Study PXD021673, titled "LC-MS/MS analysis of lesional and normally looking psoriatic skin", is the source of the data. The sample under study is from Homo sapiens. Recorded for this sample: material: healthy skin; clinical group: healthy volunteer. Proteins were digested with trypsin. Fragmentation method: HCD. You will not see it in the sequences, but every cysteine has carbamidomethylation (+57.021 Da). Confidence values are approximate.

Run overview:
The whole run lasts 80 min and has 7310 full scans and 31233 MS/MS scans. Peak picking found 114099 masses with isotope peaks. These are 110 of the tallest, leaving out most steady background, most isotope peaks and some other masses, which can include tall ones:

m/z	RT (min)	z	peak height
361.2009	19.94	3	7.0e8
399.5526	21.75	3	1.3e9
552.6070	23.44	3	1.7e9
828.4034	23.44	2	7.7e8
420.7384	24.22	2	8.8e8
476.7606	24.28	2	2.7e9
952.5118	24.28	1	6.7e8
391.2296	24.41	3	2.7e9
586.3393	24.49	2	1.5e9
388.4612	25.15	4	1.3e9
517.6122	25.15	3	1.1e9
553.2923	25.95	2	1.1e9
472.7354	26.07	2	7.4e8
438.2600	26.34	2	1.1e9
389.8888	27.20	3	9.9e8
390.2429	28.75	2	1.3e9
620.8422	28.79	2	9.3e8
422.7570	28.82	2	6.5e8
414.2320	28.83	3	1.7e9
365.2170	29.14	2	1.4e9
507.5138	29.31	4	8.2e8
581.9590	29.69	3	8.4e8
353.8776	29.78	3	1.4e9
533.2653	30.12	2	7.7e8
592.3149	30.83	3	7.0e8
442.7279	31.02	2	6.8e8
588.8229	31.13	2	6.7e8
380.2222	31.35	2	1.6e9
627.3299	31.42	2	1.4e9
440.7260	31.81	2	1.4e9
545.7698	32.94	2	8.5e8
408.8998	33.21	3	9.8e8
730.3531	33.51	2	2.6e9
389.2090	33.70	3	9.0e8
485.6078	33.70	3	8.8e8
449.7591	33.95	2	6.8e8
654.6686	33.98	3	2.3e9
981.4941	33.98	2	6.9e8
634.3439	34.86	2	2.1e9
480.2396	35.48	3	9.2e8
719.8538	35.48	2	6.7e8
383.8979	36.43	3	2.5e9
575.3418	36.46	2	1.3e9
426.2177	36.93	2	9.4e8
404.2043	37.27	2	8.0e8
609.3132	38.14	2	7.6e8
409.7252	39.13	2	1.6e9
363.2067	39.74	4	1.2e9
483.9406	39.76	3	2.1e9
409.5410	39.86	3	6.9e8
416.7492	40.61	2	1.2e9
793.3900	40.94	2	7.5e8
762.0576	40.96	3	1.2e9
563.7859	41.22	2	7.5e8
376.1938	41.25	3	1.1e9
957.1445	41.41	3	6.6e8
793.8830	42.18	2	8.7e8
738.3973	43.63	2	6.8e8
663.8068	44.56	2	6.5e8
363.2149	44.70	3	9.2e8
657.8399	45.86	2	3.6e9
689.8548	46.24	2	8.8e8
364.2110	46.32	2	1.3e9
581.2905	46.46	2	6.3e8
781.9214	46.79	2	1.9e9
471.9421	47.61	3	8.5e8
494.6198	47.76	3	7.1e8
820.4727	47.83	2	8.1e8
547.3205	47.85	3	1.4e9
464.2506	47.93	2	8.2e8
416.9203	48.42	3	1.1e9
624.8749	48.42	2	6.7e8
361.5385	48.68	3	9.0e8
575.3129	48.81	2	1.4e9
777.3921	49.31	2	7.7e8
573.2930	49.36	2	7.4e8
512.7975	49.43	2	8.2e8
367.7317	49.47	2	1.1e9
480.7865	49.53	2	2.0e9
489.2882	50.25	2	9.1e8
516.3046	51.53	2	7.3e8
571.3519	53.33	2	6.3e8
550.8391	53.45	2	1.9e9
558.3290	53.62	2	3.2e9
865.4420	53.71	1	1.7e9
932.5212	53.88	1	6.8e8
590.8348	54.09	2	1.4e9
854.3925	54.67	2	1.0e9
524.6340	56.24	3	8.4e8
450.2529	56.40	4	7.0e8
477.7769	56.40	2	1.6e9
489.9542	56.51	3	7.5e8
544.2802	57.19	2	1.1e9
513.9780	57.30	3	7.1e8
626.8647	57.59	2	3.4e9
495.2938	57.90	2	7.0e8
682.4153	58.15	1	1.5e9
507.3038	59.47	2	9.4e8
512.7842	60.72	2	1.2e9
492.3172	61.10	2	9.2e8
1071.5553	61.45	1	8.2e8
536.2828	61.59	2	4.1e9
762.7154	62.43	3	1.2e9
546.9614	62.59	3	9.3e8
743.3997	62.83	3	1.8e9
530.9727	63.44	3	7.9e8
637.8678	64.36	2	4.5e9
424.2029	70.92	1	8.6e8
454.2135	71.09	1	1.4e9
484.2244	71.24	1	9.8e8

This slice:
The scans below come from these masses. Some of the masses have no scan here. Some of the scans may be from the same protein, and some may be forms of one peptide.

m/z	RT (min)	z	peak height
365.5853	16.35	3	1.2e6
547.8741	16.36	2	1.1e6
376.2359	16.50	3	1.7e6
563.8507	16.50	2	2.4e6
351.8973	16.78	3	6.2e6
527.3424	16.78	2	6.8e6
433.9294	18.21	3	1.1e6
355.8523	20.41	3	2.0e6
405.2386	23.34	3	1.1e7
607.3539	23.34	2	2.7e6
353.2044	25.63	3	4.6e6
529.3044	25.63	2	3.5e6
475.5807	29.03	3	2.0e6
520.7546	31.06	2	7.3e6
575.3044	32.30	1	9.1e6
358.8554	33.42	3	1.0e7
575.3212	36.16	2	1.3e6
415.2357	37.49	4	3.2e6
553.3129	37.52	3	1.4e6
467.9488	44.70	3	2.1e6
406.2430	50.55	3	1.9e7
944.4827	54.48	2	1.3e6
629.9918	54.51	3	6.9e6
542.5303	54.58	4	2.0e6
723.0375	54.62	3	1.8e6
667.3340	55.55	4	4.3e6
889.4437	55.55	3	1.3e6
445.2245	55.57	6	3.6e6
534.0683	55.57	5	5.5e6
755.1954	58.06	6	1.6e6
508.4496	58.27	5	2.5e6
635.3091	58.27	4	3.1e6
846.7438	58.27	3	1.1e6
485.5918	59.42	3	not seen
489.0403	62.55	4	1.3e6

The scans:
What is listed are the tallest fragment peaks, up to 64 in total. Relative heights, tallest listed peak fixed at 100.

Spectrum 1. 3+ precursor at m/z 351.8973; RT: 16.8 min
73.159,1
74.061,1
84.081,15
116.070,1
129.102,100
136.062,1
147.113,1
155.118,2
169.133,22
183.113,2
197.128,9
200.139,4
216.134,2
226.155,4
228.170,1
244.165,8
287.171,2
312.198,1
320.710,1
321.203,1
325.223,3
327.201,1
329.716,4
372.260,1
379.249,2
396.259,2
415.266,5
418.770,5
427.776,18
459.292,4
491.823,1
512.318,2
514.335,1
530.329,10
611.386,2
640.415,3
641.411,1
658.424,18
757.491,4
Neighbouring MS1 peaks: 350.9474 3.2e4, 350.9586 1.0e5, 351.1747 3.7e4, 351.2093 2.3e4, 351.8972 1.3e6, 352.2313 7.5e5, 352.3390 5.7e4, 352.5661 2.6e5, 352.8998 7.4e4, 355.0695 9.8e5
Marked peaks: 74.06 (y1^2); 84.08 (imm(K-NH3)); 129.10 (y1-H2O); 147.11 (y1); 183.11 (b2-NH3); 200.14 (b2); 226.16 (y2-H2O); 244.17 (y2); 287.17 (KAS internal); 320.71 (y6-H2O^2); 321.20 (y6-NH3^2); 325.22 (KPV internal); 329.72 (y6^2); 372.26 (y3); 379.25 (y7^2); 396.26 (b4); 415.27 (KASK internal); 418.77 (y8-H2O^2); 427.78 (y8^2); 459.29 (y4); 491.82 (y9^2); 512.32 (y5-H2O); 530.33 (y5); 611.39 (PVKASK internal); 640.42 (y6-H2O); 658.42 (y6); 757.49 (y7)
ID: AKPVKASKPK (firm, 99%)
Source protein: Histone H1.0 (H1-0, P07305)

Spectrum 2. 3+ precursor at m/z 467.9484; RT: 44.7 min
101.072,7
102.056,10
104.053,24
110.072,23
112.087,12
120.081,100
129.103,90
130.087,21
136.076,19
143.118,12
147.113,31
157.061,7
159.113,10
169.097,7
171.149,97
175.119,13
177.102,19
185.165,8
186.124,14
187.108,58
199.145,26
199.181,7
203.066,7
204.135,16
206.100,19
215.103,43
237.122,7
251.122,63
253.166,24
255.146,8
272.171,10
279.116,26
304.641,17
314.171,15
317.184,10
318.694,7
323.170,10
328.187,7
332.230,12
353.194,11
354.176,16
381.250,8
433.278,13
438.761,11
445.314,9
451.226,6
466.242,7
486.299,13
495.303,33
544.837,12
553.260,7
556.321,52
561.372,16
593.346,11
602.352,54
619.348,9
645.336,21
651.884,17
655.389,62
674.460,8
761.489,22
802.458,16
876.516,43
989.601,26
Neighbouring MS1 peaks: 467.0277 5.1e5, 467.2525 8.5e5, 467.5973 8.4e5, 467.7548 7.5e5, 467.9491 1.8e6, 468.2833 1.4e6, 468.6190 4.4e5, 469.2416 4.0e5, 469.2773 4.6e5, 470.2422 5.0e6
Marked peaks: 129.10 (y1-H2O); 130.09 (y1-NH3); 147.11 (y1); 171.15 (a2); 186.12 (y2-H2O); 187.11 (y2-NH3); 199.15 (b2); 204.14 (y2); 314.17 (b3); 328.19 (DVL internal); 332.23 (y3); 381.25 (y7^2); 433.28 (y4); 438.76 (y8^2); 486.30 (y9-H2O^2); 495.30 (y9^2); 544.84 (y10^2); 561.37 (y5); 593.35 (y11-H2O^2); 602.35 (y11^2); 651.88 (y12^2); 674.46 (y6); 761.49 (y7); 876.52 (y8); 989.60 (y9)
ID: VVDVLDSIKTKGK (firm, 99%)
Source protein: Carbonic anhydrase 2 (CA2, P00918)

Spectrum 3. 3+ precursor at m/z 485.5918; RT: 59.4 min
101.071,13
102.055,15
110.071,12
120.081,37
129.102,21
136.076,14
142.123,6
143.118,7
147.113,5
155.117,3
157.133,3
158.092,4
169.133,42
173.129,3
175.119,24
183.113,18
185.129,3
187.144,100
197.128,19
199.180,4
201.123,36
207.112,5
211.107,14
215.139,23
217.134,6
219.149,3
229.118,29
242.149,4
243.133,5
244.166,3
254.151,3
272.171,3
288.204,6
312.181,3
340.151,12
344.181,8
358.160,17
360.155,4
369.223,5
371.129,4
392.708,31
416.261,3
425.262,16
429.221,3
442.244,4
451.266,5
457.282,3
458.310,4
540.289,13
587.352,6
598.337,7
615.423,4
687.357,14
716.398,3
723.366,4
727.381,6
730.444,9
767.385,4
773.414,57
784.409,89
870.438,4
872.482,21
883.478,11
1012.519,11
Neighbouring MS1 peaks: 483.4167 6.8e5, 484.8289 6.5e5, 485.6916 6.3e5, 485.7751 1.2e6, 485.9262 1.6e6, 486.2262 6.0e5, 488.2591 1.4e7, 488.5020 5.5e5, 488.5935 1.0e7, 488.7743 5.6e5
Marked peaks: 102.06 (imm(E)); 110.07 (imm(H)); 120.08 (imm(F)); 158.09 (y1-NH3); 175.12 (y1); 187.14 (a2); 197.13 (b2-H2O); 201.12 (EV-CO internal); 211.11 (EV-H2O internal); 215.14 (b2); 229.12 (EV internal); 243.13 (IE internal); 312.18 (y2); 340.15 (EVE-H2O internal); 344.18 (b3); 358.16 (EVE internal); 360.16 (PFD internal); 392.71 (y6^2); 425.26 (y3); 442.24 (y7^2); 540.29 (y4); 687.36 (y5); 767.39 (y6-NH3); 784.41 (y6); 883.48 (y7); 1012.52 (y8)
ID: TIEVEVPFDLHR (firm, 99%)
Source protein: Vigilin (HDLBP, Q00341)

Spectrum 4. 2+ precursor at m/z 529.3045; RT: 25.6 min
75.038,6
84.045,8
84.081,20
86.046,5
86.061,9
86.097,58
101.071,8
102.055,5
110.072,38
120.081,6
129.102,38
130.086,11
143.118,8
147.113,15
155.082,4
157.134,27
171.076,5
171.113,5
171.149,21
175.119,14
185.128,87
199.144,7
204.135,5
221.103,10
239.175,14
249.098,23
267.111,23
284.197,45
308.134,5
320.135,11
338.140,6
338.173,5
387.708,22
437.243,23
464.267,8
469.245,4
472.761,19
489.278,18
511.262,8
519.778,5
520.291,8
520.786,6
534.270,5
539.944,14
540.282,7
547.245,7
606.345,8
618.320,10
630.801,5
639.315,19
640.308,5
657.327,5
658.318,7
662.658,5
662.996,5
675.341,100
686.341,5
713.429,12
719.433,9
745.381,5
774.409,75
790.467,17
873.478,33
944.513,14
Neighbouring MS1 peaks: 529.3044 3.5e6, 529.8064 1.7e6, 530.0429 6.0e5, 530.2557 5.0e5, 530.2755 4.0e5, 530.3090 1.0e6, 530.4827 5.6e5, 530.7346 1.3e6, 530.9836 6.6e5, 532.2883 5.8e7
Marked peaks: 84.05 (imm(E-H2O)); 84.08 (imm(K-NH3)); 86.10 (imm(L/I)); 102.06 (imm(E)); 129.10 (y1-H2O); 130.09 (y1-NH3); 143.12 (AV-CO internal); 147.11 (y1); 157.13 (a2); 171.11 (AV internal); 171.15 (VV-CO internal); 185.13 (b2); 199.14 (VV internal); 284.20 (b3); 338.17 (y6^2); 387.71 (y7^2); 437.24 (y8^2); 472.76 (y9^2); 489.28 (y4); 520.79 (precursor-NH3^2); 618.32 (y5); 657.33 (y6-H2O); 658.32 (y6-NH3); 675.34 (y6); 774.41 (y7); 873.48 (y8); 944.51 (y9)
ID: IAVVGEGREK (firm, 99%)
Source protein: WD repeat-containing protein 1 (WDR1, O75083)

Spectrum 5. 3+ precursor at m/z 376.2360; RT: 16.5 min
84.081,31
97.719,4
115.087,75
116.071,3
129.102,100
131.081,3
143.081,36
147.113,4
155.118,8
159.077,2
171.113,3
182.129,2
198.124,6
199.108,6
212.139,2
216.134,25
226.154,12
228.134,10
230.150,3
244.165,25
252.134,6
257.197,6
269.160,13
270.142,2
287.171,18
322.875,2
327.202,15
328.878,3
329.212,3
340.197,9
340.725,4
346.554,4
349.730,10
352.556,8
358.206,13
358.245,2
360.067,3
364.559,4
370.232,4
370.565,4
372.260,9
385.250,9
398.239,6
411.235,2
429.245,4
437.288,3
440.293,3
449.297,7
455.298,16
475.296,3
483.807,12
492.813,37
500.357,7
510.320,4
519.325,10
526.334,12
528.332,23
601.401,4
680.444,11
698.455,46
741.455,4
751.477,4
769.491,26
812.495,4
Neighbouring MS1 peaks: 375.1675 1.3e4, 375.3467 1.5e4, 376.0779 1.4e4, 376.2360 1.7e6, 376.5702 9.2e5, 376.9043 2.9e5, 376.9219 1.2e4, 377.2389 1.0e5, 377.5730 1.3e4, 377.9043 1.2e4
Marked peaks: 84.08 (imm(K-NH3)); 115.09 (a2); 129.10 (y1-H2O); 131.08 (AS-CO internal); 143.08 (b2); 147.11 (y1); 159.08 (AS internal); 171.11 (PT-CO internal); 198.12 (SK-H2O internal); 199.11 (PT internal); 212.14 (TK-H2O internal); 216.13 (SK internal); 226.15 (y2-H2O); 230.15 (TK internal); 244.17 (y2); 252.13 (APT-H2O internal); 257.20 (KK internal); 269.16 (ASK-H2O internal); 270.14 (APT internal); 287.17 (ASK internal); 327.20 (PTK internal); 328.88 (y9^3); 340.20 (b4-H2O); 340.73 (y6-H2O^2); 349.73 (y6^2); 352.56 (y10^3); 358.21 (b4); 358.25 (TKK internal); 370.23 (precursor-H2O^3); 370.57 (precursor-H2O^3 M+1); 372.26 (y3); 385.25 (y7^2); 398.24 (KAPT internal); 411.24 (b5-H2O); 429.25 (b5); 440.29 (y8-H2O^2); 449.30 (y8^2); 455.30 (PTKK internal); 483.81 (y9-H2O^2); 492.81 (y9^2); 500.36 (y4); 519.33 (y10-H2O^2); 528.33 (y10^2); 601.40 (y5); 680.44 (y6-H2O); 698.46 (y6); 751.48 (y7-H2O); 769.49 (y7)
ID: AASKAPTKKPK (firm, 99%)
Source protein: Histone H1.0 (H1-0, P07305)

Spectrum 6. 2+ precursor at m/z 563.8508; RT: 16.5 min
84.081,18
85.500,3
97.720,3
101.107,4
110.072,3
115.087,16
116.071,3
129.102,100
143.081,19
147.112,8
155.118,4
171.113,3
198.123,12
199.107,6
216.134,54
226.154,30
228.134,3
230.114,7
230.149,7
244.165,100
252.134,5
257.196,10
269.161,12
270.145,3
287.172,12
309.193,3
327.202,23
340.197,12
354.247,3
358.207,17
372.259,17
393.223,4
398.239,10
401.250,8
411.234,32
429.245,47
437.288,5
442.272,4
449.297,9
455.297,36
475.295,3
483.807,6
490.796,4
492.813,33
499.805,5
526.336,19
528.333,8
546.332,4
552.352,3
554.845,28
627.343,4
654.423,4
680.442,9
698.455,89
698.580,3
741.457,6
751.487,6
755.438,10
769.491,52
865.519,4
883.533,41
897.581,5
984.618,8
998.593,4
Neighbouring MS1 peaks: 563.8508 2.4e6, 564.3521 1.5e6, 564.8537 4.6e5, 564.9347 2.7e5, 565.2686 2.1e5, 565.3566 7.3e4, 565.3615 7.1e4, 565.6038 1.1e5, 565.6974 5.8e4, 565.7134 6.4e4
The same neutral mass as scan 5, at another charge and at about the same time. The peaks in common include scan 5's y1, y2, y3, y6, y7, y8^2, y9^2 and y10^2.
Marked peaks: 84.08 (imm(K-NH3)); 101.11 (imm(K)); 115.09 (a2); 129.10 (y1-H2O); 143.08 (b2); 147.11 (y1); 171.11 (PT-CO internal); 198.12 (SK-H2O internal); 199.11 (PT internal); 216.13 (SK internal); 226.15 (y2-H2O); 230.11 (b3); 230.15 (TK internal); 244.17 (y2); 252.13 (APT-H2O internal); 257.20 (KK internal); 269.16 (ASK-H2O internal); 270.15 (APT internal); 287.17 (ASK internal); 309.19 (PTK-H2O internal); 327.20 (PTK internal); 340.20 (b4-H2O); 354.25 (y3-H2O); 358.21 (b4); 372.26 (y3); 398.24 (KAPT internal); 401.25 (a5); 411.23 (b5-H2O); 429.25 (b5); 442.27 (b9^2); 449.30 (y8^2); 455.30 (PTKK internal); 483.81 (y9-H2O^2); 490.80 (b10^2); 492.81 (y9^2); 528.33 (y10^2); 552.35 (PTKKP internal); 554.85 (precursor-H2O^2); 627.34 (b7); 680.44 (y6-H2O); 698.46 (y6); 751.49 (y7-H2O); 755.44 (b8); 769.49 (y7); 865.52 (b9-H2O); 883.53 (b9); 897.58 (y8); 984.62 (y9)
ID: AASKAPTKKPK (firm, 99%)
Source protein: Histone H1.0 (H1-0, P07305)

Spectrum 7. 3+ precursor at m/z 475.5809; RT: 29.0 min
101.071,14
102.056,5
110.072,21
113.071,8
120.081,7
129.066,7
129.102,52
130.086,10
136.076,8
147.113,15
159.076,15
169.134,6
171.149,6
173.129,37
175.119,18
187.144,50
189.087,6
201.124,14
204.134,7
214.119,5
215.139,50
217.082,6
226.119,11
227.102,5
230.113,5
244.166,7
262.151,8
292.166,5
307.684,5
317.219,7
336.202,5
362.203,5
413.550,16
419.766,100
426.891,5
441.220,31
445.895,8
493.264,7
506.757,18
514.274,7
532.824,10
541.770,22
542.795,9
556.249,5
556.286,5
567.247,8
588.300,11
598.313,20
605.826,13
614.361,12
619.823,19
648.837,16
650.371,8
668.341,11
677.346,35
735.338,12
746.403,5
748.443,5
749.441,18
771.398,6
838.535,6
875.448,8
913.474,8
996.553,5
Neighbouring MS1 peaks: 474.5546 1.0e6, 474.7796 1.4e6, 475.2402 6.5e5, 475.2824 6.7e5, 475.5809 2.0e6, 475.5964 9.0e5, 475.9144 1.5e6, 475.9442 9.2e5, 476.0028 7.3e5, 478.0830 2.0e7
Marked peaks: 101.07 (a2); 102.06 (imm(E)); 110.07 (imm(H)); 129.07 (b2); 175.12 (y1); 230.11 (b3); 441.22 (y3); 541.77 (y8^2); 556.25 (y4); 598.31 (y9^2); 648.84 (y10^2); 668.34 (y11-H2O^2); 677.35 (y11^2)
ID: AGTLQRELDHER (firm, 99%)
Source protein: Isoform 5 of Tropomyosin alpha-1 chain (TPM1, P09493-5)

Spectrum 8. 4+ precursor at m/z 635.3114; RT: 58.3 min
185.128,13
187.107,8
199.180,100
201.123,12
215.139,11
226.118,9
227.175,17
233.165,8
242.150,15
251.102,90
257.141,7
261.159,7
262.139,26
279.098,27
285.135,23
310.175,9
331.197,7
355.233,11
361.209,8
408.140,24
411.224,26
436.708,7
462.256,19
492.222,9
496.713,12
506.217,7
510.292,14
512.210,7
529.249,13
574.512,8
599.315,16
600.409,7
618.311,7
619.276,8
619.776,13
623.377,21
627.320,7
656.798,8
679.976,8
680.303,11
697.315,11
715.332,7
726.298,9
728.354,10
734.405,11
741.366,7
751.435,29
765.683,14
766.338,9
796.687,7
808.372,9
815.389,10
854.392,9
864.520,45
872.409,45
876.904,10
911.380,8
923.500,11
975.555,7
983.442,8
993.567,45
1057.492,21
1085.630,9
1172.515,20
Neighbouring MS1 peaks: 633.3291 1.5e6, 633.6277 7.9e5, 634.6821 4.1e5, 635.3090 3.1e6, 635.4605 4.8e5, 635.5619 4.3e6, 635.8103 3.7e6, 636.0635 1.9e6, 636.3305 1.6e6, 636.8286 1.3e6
Marked peaks: 199.18 (a2); 227.18 (b2); 262.14 (y2); 355.23 (b3); 361.21 (y3); 436.71 (y8^2); 462.26 (y4); 492.22 (y9-NH3^2); 529.25 (y10^2); 599.32 (y5); 618.31 (b10-H2O^2); 627.32 (b10^2); 715.33 (y14^2); 728.35 (y6); 741.37 (b12^2); 808.37 (y15^2); 815.39 (y7); 854.39 (y8-H2O); 872.41 (y8); 876.90 (y16^2); 983.44 (y9-NH3); 1057.49 (y10); 1172.52 (y11)
ID: LIQFHFHWGSLDGQGSEHTVDK (firm, 99%)
Source protein: Carbonic anhydrase 2 (CA2, P00918)

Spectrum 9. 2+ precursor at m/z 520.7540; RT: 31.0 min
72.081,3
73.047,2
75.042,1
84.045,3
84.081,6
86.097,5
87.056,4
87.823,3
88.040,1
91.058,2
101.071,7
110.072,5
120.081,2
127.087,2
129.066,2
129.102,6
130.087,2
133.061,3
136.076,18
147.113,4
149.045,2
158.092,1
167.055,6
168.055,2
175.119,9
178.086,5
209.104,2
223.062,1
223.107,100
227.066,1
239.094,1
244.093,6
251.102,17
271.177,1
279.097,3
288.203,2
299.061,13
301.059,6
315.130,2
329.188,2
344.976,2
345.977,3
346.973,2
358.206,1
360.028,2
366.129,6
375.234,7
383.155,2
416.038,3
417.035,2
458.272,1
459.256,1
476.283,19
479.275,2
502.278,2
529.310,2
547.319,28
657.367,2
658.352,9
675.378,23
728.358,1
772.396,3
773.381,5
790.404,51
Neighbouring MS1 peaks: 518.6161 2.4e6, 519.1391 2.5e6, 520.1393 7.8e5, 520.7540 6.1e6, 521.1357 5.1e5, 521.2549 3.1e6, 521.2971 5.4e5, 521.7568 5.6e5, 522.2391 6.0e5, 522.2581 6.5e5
Marked peaks: 84.05 (imm(Q-NH3)); 86.10 (imm(L/I)); 88.04 (imm(D)); 101.07 (imm(Q)); 136.08 (imm(Y)); 158.09 (y1-NH3); 175.12 (y1); 223.11 (a2); 244.09 (DQ internal); 251.10 (b2); 271.18 (y2-NH3); 279.10 (YD internal); 288.20 (y2); 315.13 (DQA internal); 329.19 (y6-H2O^2); 358.21 (y3-NH3); 366.13 (b3); 375.23 (y3); 458.27 (y4-H2O); 459.26 (y4-NH3); 476.28 (y4); 529.31 (y5-H2O); 547.32 (y5); 657.37 (y6-H2O); 658.35 (y6-NH3); 675.38 (y6); 772.40 (y7-H2O); 773.38 (y7-NH3); 790.40 (y7)
ID: SYDQATSLR (firm, 99%)
Source protein: Carbonic anhydrase 2 (CA2, P00918)

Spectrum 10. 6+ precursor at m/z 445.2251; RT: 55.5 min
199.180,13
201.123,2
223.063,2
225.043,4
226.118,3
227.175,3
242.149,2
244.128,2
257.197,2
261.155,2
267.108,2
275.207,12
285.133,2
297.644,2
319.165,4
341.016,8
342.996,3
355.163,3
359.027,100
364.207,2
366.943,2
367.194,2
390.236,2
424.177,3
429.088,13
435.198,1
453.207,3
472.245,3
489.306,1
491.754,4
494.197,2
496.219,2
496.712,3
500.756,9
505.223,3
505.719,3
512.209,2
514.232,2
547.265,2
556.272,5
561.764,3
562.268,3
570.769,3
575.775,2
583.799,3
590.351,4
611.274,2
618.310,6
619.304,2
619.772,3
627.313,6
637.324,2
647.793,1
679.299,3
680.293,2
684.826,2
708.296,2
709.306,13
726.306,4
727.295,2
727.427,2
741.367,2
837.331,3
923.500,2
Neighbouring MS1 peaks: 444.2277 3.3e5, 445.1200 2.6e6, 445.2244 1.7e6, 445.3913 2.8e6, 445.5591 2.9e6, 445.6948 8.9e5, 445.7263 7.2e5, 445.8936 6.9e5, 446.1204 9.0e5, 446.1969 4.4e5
Compared with scan 8, the neutral mass is about 128.09 Da heavier. Recurring here: scan 8's b2, b10^2 and b12^2. Shifted by that mass, divided by the ion's charge: that scan's y2 to 390.24 (y3 here), y3 to 489.31 (y4 here), y4 to 590.35 (y5 here), y8^2 to 500.76 (y9^2 here).
Marked peaks: 199.18 (a2); 227.18 (b2); 257.20 (y2-H2O); 275.21 (y2); 364.21 (y6^2); 390.24 (y3); 453.21 (HTVD internal); 472.25 (y8^2); 489.31 (y4); 491.75 (y9-H2O^2); 500.76 (y9^2); 556.27 (b14^3); 583.80 (b9^2); 590.35 (y5); 618.31 (b10-H2O^2); 627.31 (b10^2); 741.37 (b12^2); 923.50 (b7)
ID: LIQFHFHWGSLDGQGSEHTVDKK (firm, 99%)
Source protein: Carbonic anhydrase 2 (CA2, P00918)

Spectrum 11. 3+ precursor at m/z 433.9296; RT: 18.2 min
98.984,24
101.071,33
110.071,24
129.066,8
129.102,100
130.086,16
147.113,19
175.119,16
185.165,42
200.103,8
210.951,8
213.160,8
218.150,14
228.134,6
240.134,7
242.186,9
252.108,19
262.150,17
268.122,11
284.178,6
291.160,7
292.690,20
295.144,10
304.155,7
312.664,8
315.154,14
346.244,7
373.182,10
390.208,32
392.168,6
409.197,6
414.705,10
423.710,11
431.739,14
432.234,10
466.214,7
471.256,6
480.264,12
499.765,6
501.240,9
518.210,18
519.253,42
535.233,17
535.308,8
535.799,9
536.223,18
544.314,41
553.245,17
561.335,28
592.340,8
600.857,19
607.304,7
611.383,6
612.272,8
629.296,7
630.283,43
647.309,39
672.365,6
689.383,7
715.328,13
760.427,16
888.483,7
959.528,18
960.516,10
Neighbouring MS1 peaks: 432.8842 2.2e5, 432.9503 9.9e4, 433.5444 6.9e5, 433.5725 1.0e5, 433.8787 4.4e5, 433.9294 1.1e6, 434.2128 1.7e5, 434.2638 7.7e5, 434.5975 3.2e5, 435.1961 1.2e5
Marked peaks: 101.07 (imm(Q)); 129.10 (y1-H2O); 130.09 (y1-NH3); 147.11 (y1); 185.17 (a2); 213.16 (b2); 218.15 (y2); 346.24 (y3); 471.26 (y9-H2O^2); 480.26 (y9^2); 535.31 (y10-H2O^2); 535.80 (y10-NH3^2); 544.31 (y10^2); 561.34 (y5); 592.34 (y11-NH3^2); 600.86 (y11^2); 611.38 (b6); 672.37 (y6-NH3); 760.43 (y7); 888.48 (y8); 959.53 (y9)
ID: VLKAQAQSQKAK (firm, 99%)
Source protein: Large ribosomal subunit protein eL34 (RPL34, P49207)

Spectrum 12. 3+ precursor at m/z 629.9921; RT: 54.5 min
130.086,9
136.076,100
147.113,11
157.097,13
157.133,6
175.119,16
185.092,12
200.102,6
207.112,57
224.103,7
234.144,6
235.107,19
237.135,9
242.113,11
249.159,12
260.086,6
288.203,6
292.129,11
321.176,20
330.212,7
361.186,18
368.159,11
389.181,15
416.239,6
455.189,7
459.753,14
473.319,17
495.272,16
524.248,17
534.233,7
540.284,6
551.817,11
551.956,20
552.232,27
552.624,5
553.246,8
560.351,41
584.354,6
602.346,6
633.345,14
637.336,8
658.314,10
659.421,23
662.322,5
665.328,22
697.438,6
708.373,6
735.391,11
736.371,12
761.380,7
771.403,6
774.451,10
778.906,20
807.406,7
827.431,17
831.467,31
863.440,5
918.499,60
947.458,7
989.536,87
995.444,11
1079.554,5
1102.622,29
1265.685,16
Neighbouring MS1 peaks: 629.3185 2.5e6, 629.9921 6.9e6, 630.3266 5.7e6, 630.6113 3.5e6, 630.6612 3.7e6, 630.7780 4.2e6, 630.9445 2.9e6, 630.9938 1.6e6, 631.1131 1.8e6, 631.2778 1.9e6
Marked peaks: 136.08 (imm(Y)); 157.10 (PS-CO internal); 175.12 (y1); 185.09 (PS internal); 207.11 (a2); 224.10 (PSG-H2O internal); 235.11 (b2); 242.11 (PSG internal); 260.09 (SGD internal); 288.20 (y2); 292.13 (SGF internal); 330.21 (y6^2); 368.16 (GFY internal); 389.18 (PSGF internal); 416.24 (y8^2); 455.19 (SGFY internal); 459.75 (y9^2); 473.32 (y4); 495.27 (y10^2); 551.82 (y11^2); 551.96 (y16^3); 560.35 (y5); 633.35 (y12^2); 659.42 (y6); 665.33 (PSGFYI internal); 735.39 (y14^2); 774.45 (y7); 778.91 (y15^2); 827.43 (y16^2); 831.47 (y8); 918.50 (y9); 989.54 (y10); 1102.62 (y11); 1265.69 (y12)
ID: YAPSGFYIASGDVSGKLR (firm, 99%)
Source protein: WD repeat-containing protein 1 (WDR1, O75083)

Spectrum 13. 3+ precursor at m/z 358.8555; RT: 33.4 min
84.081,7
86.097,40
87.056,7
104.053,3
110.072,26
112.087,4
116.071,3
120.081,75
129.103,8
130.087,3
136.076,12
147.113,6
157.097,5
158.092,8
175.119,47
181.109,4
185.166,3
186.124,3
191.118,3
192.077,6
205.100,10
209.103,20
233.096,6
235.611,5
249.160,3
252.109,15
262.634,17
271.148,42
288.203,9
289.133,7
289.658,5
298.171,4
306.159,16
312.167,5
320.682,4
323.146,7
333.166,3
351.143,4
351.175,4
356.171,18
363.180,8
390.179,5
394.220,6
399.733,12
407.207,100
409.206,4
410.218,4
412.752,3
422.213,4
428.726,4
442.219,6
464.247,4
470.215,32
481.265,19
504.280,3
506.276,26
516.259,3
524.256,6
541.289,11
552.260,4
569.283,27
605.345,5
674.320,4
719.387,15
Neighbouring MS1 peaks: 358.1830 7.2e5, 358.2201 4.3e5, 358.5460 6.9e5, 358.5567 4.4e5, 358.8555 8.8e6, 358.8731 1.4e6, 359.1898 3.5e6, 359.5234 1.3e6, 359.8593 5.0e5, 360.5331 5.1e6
Marked peaks: 87.06 (imm(N)); 104.05 (imm(M)); 110.07 (imm(H)); 112.09 (imm(R-NH3)); 120.08 (imm(F)); 158.09 (y1-NH3); 175.12 (y1); 181.11 (AH-CO internal); 191.12 (a2); 205.10 (TM-CO internal); 209.10 (AH internal); 233.10 (TM internal); 235.61 (b4^2); 252.11 (HN internal); 289.13 (y2-NH3); 306.16 (y2); 323.15 (AHN internal); 351.18 (HNV internal); 356.17 (b3); 390.18 (y3-NH3); 407.21 (y3); 422.21 (AHNV internal); 428.73 (y7^2); 442.22 (a4); 464.25 (y8^2); 470.22 (b4); 506.28 (y4); 541.29 (a5); 552.26 (b5-NH3); 569.28 (b5); 605.35 (y5); 719.39 (y6)
ID: FAHNVVTMR (firm, 99%)
Source protein: Inter-alpha-trypsin inhibitor heavy chain H3 (ITIH3, Q06033)

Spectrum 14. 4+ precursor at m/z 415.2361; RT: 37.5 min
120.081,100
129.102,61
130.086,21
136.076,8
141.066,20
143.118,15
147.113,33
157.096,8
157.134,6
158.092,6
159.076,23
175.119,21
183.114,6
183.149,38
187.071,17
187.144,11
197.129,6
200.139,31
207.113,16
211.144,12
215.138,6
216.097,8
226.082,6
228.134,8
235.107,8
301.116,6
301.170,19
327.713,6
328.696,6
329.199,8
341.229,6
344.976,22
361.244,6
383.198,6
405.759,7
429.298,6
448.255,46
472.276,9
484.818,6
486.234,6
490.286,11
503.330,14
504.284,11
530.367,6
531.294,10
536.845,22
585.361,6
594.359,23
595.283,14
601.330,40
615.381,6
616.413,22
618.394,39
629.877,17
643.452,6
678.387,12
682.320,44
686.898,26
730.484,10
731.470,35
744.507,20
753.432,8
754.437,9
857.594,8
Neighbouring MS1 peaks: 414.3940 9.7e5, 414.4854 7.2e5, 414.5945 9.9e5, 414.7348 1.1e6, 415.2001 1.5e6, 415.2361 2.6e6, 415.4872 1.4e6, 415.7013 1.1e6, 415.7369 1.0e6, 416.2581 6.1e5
Marked peaks: 129.10 (a2); 157.10 (b2); 158.09 (y1-NH3); 175.12 (y1); 200.14 (y3-NH3^2); 301.12 (GEN internal); 429.30 (y7^2); 484.82 (y8-NH3^2); 503.33 (y4); 536.85 (y9^2); 594.36 (y10^2); 616.41 (y5); 629.88 (y11^2); 678.39 (y12-NH3^2); 686.90 (y12^2); 744.51 (y6); 857.59 (y7)
ID: VGENADSQIKLSIKR (firm, 99%)
Source protein: Histone H1.0 (H1-0, P07305)

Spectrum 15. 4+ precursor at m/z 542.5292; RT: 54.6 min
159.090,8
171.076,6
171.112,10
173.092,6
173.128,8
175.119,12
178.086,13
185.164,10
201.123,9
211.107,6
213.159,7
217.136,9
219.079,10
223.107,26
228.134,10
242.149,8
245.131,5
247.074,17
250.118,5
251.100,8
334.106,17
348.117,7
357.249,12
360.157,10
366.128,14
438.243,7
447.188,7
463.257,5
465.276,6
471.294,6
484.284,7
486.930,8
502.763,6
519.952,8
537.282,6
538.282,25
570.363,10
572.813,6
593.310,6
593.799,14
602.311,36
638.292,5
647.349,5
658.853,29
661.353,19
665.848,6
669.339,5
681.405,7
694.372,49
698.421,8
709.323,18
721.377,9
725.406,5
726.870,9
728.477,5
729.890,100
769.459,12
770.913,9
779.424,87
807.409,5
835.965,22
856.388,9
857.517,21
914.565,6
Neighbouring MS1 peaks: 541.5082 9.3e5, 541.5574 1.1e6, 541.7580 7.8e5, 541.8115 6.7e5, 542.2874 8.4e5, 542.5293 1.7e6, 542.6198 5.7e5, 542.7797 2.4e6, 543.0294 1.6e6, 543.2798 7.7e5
Marked peaks: 171.11 (VA internal); 175.12 (y1); 185.16 (IV-CO internal); 213.16 (IV internal); 217.14 (MI-CO internal); 219.08 (DM-CO internal); 223.11 (a2); 242.15 (IQ internal); 245.13 (MI internal); 247.07 (DM internal); 251.10 (b2); 334.11 (SDM internal); 348.12 (b3-H2O); 360.16 (DMI internal); 366.13 (b3); 438.24 (y8^2); 447.19 (SDMI internal); 486.93 (y14^3); 502.76 (y9^2); 519.95 (y15^3); 538.28 (y10^2); 593.31 (y11-H2O^2); 593.80 (y11-NH3^2); 602.31 (y11^2); 658.85 (y12^2); 694.37 (y13^2); 709.32 (b6); 721.38 (y14-NH3^2); 729.89 (y14^2); 770.91 (y15-NH3^2); 779.42 (y15^2); 835.97 (y16^2)
ID: YSDMIVAAIQAEKNRAGSSR (firm, 99%)
Source protein: Histone H1.0 (H1-0, P07305)

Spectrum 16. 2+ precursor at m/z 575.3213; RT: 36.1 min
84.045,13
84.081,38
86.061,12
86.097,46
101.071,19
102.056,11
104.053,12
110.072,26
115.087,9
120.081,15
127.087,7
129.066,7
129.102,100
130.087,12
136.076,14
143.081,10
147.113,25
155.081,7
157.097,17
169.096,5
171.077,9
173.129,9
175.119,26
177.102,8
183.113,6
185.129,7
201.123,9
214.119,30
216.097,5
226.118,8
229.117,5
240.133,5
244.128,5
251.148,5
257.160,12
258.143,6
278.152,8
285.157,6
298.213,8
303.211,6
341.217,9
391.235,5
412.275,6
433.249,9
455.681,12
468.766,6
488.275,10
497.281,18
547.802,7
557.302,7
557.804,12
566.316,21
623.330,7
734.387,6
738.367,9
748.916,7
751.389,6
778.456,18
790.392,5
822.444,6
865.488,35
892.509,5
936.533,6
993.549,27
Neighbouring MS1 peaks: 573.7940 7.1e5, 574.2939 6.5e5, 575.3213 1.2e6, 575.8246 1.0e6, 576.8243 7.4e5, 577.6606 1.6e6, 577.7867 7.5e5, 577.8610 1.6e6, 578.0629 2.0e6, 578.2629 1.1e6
Marked peaks: 84.08 (imm(K-NH3)); 86.10 (imm(L/I)); 101.07 (GA-CO internal); 120.08 (imm(F)); 129.07 (GA internal); 129.10 (a2); 130.09 (y1-NH3); 147.11 (y1); 157.10 (b2); 185.13 (LA internal); 201.12 (y2-NH3); 214.12 (b3); 216.10 (GAS internal); 257.16 (a4); 285.16 (b4); 433.25 (y8^2); 468.77 (y9^2); 488.28 (y10-H2O^2); 497.28 (y10^2); 566.32 (precursor-H2O^2); 778.46 (y7); 865.49 (y8); 936.53 (y9); 993.55 (y10)
ID: GVGASGSFRLAK (good, 90%)
Source protein: Histone H1.0 (H1-0, P07305)

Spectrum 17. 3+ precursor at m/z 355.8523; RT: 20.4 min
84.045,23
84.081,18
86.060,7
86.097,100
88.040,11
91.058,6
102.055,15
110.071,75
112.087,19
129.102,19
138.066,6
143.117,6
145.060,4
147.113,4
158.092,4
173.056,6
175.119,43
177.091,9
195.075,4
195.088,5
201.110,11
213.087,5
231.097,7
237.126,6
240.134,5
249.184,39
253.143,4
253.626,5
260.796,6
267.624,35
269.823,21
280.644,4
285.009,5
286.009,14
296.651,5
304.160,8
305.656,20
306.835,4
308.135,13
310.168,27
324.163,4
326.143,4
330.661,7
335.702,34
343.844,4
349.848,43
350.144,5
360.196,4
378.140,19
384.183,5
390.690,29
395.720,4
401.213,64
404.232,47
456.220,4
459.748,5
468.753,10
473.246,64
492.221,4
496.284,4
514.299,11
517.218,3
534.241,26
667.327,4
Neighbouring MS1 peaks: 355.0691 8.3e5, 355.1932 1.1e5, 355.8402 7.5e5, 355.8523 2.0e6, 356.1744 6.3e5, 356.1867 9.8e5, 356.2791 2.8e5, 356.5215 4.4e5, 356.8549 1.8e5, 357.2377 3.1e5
Marked peaks: 84.05 (imm(E-H2O)); 86.10 (imm(L/I)); 102.06 (a1); 110.07 (imm(H)); 112.09 (imm(R-NH3)); 158.09 (y1-NH3); 175.12 (y1); 201.11 (y3^2); 231.10 (a2); 267.62 (b4-H2O^2); 269.82 (y6^3); 304.16 (y2); 324.16 (b5-H2O^2); 335.70 (y5^2); 349.85 (precursor-H2O^3); 378.14 (b3-H2O); 384.18 (y3-NH3); 395.72 (y6-NH3^2); 401.21 (y3); 404.23 (y6^2); 459.75 (y7-H2O^2); 468.75 (y7^2); 496.28 (y4-H2O); 514.30 (y4); 534.24 (b4-H2O)
ID: EEHRIPER (firm, 99%)
Source protein: Inter-alpha-trypsin inhibitor heavy chain H3 (ITIH3, Q06033)

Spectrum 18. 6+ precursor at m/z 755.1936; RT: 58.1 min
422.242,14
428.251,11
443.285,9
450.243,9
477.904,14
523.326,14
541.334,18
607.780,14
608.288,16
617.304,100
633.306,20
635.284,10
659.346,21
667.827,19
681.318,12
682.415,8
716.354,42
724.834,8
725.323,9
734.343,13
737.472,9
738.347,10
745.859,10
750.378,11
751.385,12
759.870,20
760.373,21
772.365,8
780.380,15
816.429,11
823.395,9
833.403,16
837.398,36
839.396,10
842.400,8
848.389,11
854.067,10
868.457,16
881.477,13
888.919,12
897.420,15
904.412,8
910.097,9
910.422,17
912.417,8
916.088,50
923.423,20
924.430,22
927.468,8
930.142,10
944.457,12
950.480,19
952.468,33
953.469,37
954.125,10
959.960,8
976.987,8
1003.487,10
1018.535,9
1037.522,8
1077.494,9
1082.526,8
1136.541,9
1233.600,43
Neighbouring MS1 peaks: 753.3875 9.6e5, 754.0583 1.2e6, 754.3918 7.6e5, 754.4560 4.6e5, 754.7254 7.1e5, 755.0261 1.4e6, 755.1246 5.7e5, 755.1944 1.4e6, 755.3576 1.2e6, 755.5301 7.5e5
Marked peaks: none
ID: no confident match

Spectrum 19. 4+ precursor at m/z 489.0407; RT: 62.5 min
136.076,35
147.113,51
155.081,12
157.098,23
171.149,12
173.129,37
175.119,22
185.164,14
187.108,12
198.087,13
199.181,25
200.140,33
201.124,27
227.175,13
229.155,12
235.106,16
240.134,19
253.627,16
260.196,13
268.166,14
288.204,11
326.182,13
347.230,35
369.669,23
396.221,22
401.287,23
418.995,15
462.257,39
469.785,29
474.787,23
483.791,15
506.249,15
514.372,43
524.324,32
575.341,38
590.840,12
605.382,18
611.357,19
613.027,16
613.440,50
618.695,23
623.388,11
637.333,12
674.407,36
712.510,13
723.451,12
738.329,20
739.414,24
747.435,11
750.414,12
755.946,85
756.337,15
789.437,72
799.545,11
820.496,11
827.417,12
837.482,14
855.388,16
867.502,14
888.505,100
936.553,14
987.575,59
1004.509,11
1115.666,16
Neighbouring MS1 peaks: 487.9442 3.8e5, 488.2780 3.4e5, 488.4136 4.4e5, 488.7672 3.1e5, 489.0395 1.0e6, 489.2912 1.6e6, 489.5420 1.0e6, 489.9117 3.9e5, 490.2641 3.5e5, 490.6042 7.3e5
Marked peaks: 147.11 (y1); 155.08 (PG internal); 157.10 (b2); 173.13 (SI-CO internal); 200.14 (AK internal); 201.12 (SI internal); 260.20 (y2); 268.17 (PGL internal); 347.23 (y3); 396.22 (PGLQ internal); 462.26 (y4); 474.79 (b10-H2O^2); 483.79 (b10^2); 524.32 (b11-H2O^2); 575.34 (y5); 618.70 (y18^3); 623.39 (PGLQKV internal); 674.41 (y6); 747.44 (y14-NH3^2); 755.95 (y14^2); 789.44 (y7); 888.51 (y8); 987.58 (y9); 1115.67 (y10)
ID: VGSAKPGLQKVVDVLDSIK (firm, 99%)
Source protein: Carbonic anhydrase 2 (CA2, P00918)

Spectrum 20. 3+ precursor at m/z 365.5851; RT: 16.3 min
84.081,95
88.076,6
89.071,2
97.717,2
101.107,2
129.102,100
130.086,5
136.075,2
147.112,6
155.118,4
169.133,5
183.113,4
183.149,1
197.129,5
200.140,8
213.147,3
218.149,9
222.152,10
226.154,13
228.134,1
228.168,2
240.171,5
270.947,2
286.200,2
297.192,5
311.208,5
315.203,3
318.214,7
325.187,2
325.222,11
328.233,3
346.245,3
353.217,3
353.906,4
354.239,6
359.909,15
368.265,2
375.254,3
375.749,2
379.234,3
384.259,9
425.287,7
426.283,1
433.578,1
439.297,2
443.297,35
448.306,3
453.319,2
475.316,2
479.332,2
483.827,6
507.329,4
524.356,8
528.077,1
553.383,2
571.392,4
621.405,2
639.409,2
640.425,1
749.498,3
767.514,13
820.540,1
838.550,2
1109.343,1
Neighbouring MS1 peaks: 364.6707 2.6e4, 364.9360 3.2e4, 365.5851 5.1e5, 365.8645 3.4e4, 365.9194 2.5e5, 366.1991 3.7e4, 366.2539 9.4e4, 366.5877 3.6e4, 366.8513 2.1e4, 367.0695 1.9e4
Marked peaks: 84.08 (imm(K-NH3)); 101.11 (a1); 129.10 (y1-H2O); 130.09 (y1-NH3); 147.11 (y1); 183.11 (b2-NH3); 200.14 (b2); 213.15 (b4^2); 218.15 (y2); 222.15 (y4^2); 286.20 (y5^2); 297.19 (AKP internal); 311.21 (b3-NH3); 318.21 (b6-NH3^2); 325.22 (KPV internal); 328.23 (b3); 346.25 (y3); 359.91 (precursor-NH3^3); 375.25 (b7^2); 375.75 (y7-NH3^2); 384.26 (y7^2); 425.29 (b4); 439.30 (b8^2); 443.30 (y4); 448.31 (y8^2); 453.32 (KPVK internal); 475.32 (y9-NH3^2); 483.83 (y9^2); 507.33 (b5-NH3); 524.36 (b5); 571.39 (y5); 621.41 (PVKPKA internal); 749.50 (b7); 767.51 (y7)
ID: KAKPVKPKAK (firm, 99%)
Source protein: Histone H1.0 (H1-0, P07305)

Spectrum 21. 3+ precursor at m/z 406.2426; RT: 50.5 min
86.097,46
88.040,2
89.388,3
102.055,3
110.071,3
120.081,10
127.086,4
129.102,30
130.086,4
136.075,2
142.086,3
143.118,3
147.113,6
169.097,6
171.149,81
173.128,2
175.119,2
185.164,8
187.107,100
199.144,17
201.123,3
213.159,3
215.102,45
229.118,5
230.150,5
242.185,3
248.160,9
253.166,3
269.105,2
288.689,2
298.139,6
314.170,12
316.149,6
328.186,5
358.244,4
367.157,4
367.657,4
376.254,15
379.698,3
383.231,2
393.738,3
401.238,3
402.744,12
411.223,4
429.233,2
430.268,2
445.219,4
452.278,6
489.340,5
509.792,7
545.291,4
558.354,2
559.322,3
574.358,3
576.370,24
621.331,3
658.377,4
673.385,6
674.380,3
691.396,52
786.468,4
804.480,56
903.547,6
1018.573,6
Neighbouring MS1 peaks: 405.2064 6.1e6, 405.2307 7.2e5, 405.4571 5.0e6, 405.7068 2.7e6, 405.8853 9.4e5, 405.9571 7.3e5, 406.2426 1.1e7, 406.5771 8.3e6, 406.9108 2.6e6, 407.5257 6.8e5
Compared with scan 2, this peptide measures about 185.12 Da lighter. Recurring here: scan 2's b2, b3 and y1. Shifted by that mass, divided by the ion's charge: that scan's y4 to 248.16 (y2 here), y5 to 376.25 (y3 here), y6 to 489.34 (y4 here), y7 to 576.37 (y5 here), y7^2 to 288.69 (y5^2 here).
Marked peaks: 86.10 (imm(L/I)); 88.04 (imm(D)); 129.10 (y1-H2O); 130.09 (y1-NH3); 147.11 (y1); 171.15 (a2); 173.13 (SI-CO internal); 185.16 (VL-CO internal); 187.11 (VD-CO internal); 199.14 (b2); 201.12 (SI internal); 213.16 (VL internal); 215.10 (VD internal); 229.12 (LD internal); 230.15 (y2-H2O); 242.19 (IK internal); 248.16 (y2); 288.69 (y5^2); 298.14 (LDS-H2O internal); 314.17 (b3); 316.15 (LDS internal); 328.19 (DVL internal); 358.24 (y3-H2O); 376.25 (y3); 393.74 (y7-H2O^2); 402.74 (y7^2); 429.23 (LDSI internal); 430.27 (SIKT internal); 452.28 (y8^2); 489.34 (y4); 509.79 (y9^2); 558.35 (y5-H2O); 559.32 (y10^2); 576.37 (y5); 673.39 (y6-H2O); 691.40 (y6); 786.47 (y7-H2O); 804.48 (y7); 903.55 (y8); 1018.57 (y9)
ID: VVDVLDSIKTK (firm, 99%)
Source protein: Carbonic anhydrase 2 (CA2, P00918)

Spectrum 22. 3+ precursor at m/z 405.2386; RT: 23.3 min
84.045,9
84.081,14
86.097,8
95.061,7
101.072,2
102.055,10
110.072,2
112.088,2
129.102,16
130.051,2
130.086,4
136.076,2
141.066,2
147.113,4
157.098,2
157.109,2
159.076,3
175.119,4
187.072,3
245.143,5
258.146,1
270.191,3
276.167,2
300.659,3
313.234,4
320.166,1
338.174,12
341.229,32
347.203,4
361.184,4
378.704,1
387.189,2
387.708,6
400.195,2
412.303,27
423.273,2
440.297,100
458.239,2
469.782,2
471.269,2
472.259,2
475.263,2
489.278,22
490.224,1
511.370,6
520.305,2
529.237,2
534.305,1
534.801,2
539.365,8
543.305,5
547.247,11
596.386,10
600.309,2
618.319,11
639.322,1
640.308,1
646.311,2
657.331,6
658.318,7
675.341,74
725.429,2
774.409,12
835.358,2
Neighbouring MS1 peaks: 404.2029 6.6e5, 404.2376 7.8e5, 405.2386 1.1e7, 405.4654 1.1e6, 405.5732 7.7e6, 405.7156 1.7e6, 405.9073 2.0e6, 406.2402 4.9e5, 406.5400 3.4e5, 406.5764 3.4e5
Relative to scan 4, this peptide measures about 156.10 Da heavier. Shared peaks include that scan's y1, y4, y5, y6, y6^2, y7 and y7^2. Shifted by that mass: that scan's b2 to 341.23 (b3 here), b3 to 440.30 (b4 here).
Marked peaks: 84.05 (imm(E-H2O)); 84.08 (imm(K-NH3)); 86.10 (imm(L/I)); 102.06 (imm(E)); 112.09 (imm(R-NH3)); 129.10 (y1-H2O); 130.09 (y1-NH3); 147.11 (y1); 157.10 (VG internal); 159.08 (GE-CO internal); 187.07 (GE internal); 245.14 (y4^2); 258.15 (y2-H2O); 270.19 (b2); 300.66 (y5-H2O^2); 313.23 (a3); 338.17 (y6^2); 341.23 (b3); 378.70 (y7-H2O^2); 387.71 (y7^2); 400.20 (GEGR internal); 412.30 (a4); 423.27 (b4-NH3); 440.30 (b4); 469.78 (b9^2); 471.27 (y4-H2O); 489.28 (y4); 511.37 (a5); 534.31 (b10^2); 539.37 (b5); 596.39 (b6); 600.31 (y5-H2O); 618.32 (y5); 657.33 (y6-H2O); 658.32 (y6-NH3); 675.34 (y6); 725.43 (b7); 774.41 (y7)
ID: RIAVVGEGREK (firm, 99%)
Source protein: WD repeat-containing protein 1 (WDR1, O75083)

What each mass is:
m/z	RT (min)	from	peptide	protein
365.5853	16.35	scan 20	KAKPVKPKAK	H1-0
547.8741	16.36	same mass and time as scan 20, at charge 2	KAKPVKPKAK	H1-0
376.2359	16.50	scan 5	AASKAPTKKPK	H1-0
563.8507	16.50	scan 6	AASKAPTKKPK	H1-0
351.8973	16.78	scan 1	AKPVKASKPK	H1-0
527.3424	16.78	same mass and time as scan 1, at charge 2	AKPVKASKPK	H1-0
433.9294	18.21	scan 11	VLKAQAQSQKAK	RPL34
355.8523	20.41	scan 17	EEHRIPER	ITIH3
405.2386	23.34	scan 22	RIAVVGEGREK	WDR1
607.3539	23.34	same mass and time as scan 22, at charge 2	RIAVVGEGREK	WDR1
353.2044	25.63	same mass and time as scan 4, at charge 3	IAVVGEGREK	WDR1
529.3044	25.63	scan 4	IAVVGEGREK	WDR1
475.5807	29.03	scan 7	AGTLQRELDHER	TPM1
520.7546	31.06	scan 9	SYDQATSLR	CA2
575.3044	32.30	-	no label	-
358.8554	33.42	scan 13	FAHNVVTMR	ITIH3
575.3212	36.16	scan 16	GVGASGSFRLAK	H1-0
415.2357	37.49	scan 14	VGENADSQIKLSIKR	H1-0
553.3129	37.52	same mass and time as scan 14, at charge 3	VGENADSQIKLSIKR	H1-0
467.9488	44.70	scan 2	VVDVLDSIKTKGK	CA2
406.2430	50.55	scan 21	VVDVLDSIKTK	CA2
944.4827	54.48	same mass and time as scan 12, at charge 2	YAPSGFYIASGDVSGKLR	WDR1
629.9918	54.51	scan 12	YAPSGFYIASGDVSGKLR	WDR1
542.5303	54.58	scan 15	YSDMIVAAIQAEKNRAGSSR	H1-0
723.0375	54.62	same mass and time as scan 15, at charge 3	YSDMIVAAIQAEKNRAGSSR	H1-0
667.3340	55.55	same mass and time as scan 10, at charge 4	LIQFHFHWGSLDGQGSEHTVDKK	CA2
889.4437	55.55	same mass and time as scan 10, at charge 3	LIQFHFHWGSLDGQGSEHTVDKK	CA2
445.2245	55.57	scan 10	LIQFHFHWGSLDGQGSEHTVDKK	CA2
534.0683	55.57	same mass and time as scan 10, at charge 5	LIQFHFHWGSLDGQGSEHTVDKK	CA2
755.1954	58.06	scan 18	no label	-
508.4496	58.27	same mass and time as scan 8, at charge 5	LIQFHFHWGSLDGQGSEHTVDK	CA2
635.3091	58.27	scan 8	LIQFHFHWGSLDGQGSEHTVDK	CA2
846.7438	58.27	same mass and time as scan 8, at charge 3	LIQFHFHWGSLDGQGSEHTVDK	CA2
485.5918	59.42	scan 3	TIEVEVPFDLHR	HDLBP
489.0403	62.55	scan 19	VGSAKPGLQKVVDVLDSIK	CA2

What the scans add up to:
- Scans 1, 5, 6, 14, 15, 16 and 20: 6 peptides of Histone H1.0 (H1-0, P07305). These scans cover residues 28-47, 60-74, 86-97, 129-139 and 165-184 of its 194 residues.
- Scans 2, 8, 9, 10, 19 and 21: 6 peptides of Carbonic anhydrase 2 (CA2, P00918). These scans cover residues 50-58, 90-112 and 149-171 of its 260 residues.
- Scans 4, 12 and 22: 3 peptides of WD repeat-containing protein 1 (WDR1, O75083). These scans cover residues 66-83 and 116-126 of its 606 residues.
- Scans 13 and 17: 2 peptides of Inter-alpha-trypsin inhibitor heavy chain H3 (ITIH3, Q06033). These scans cover residues 58-66 and 378-385 of its 890 residues.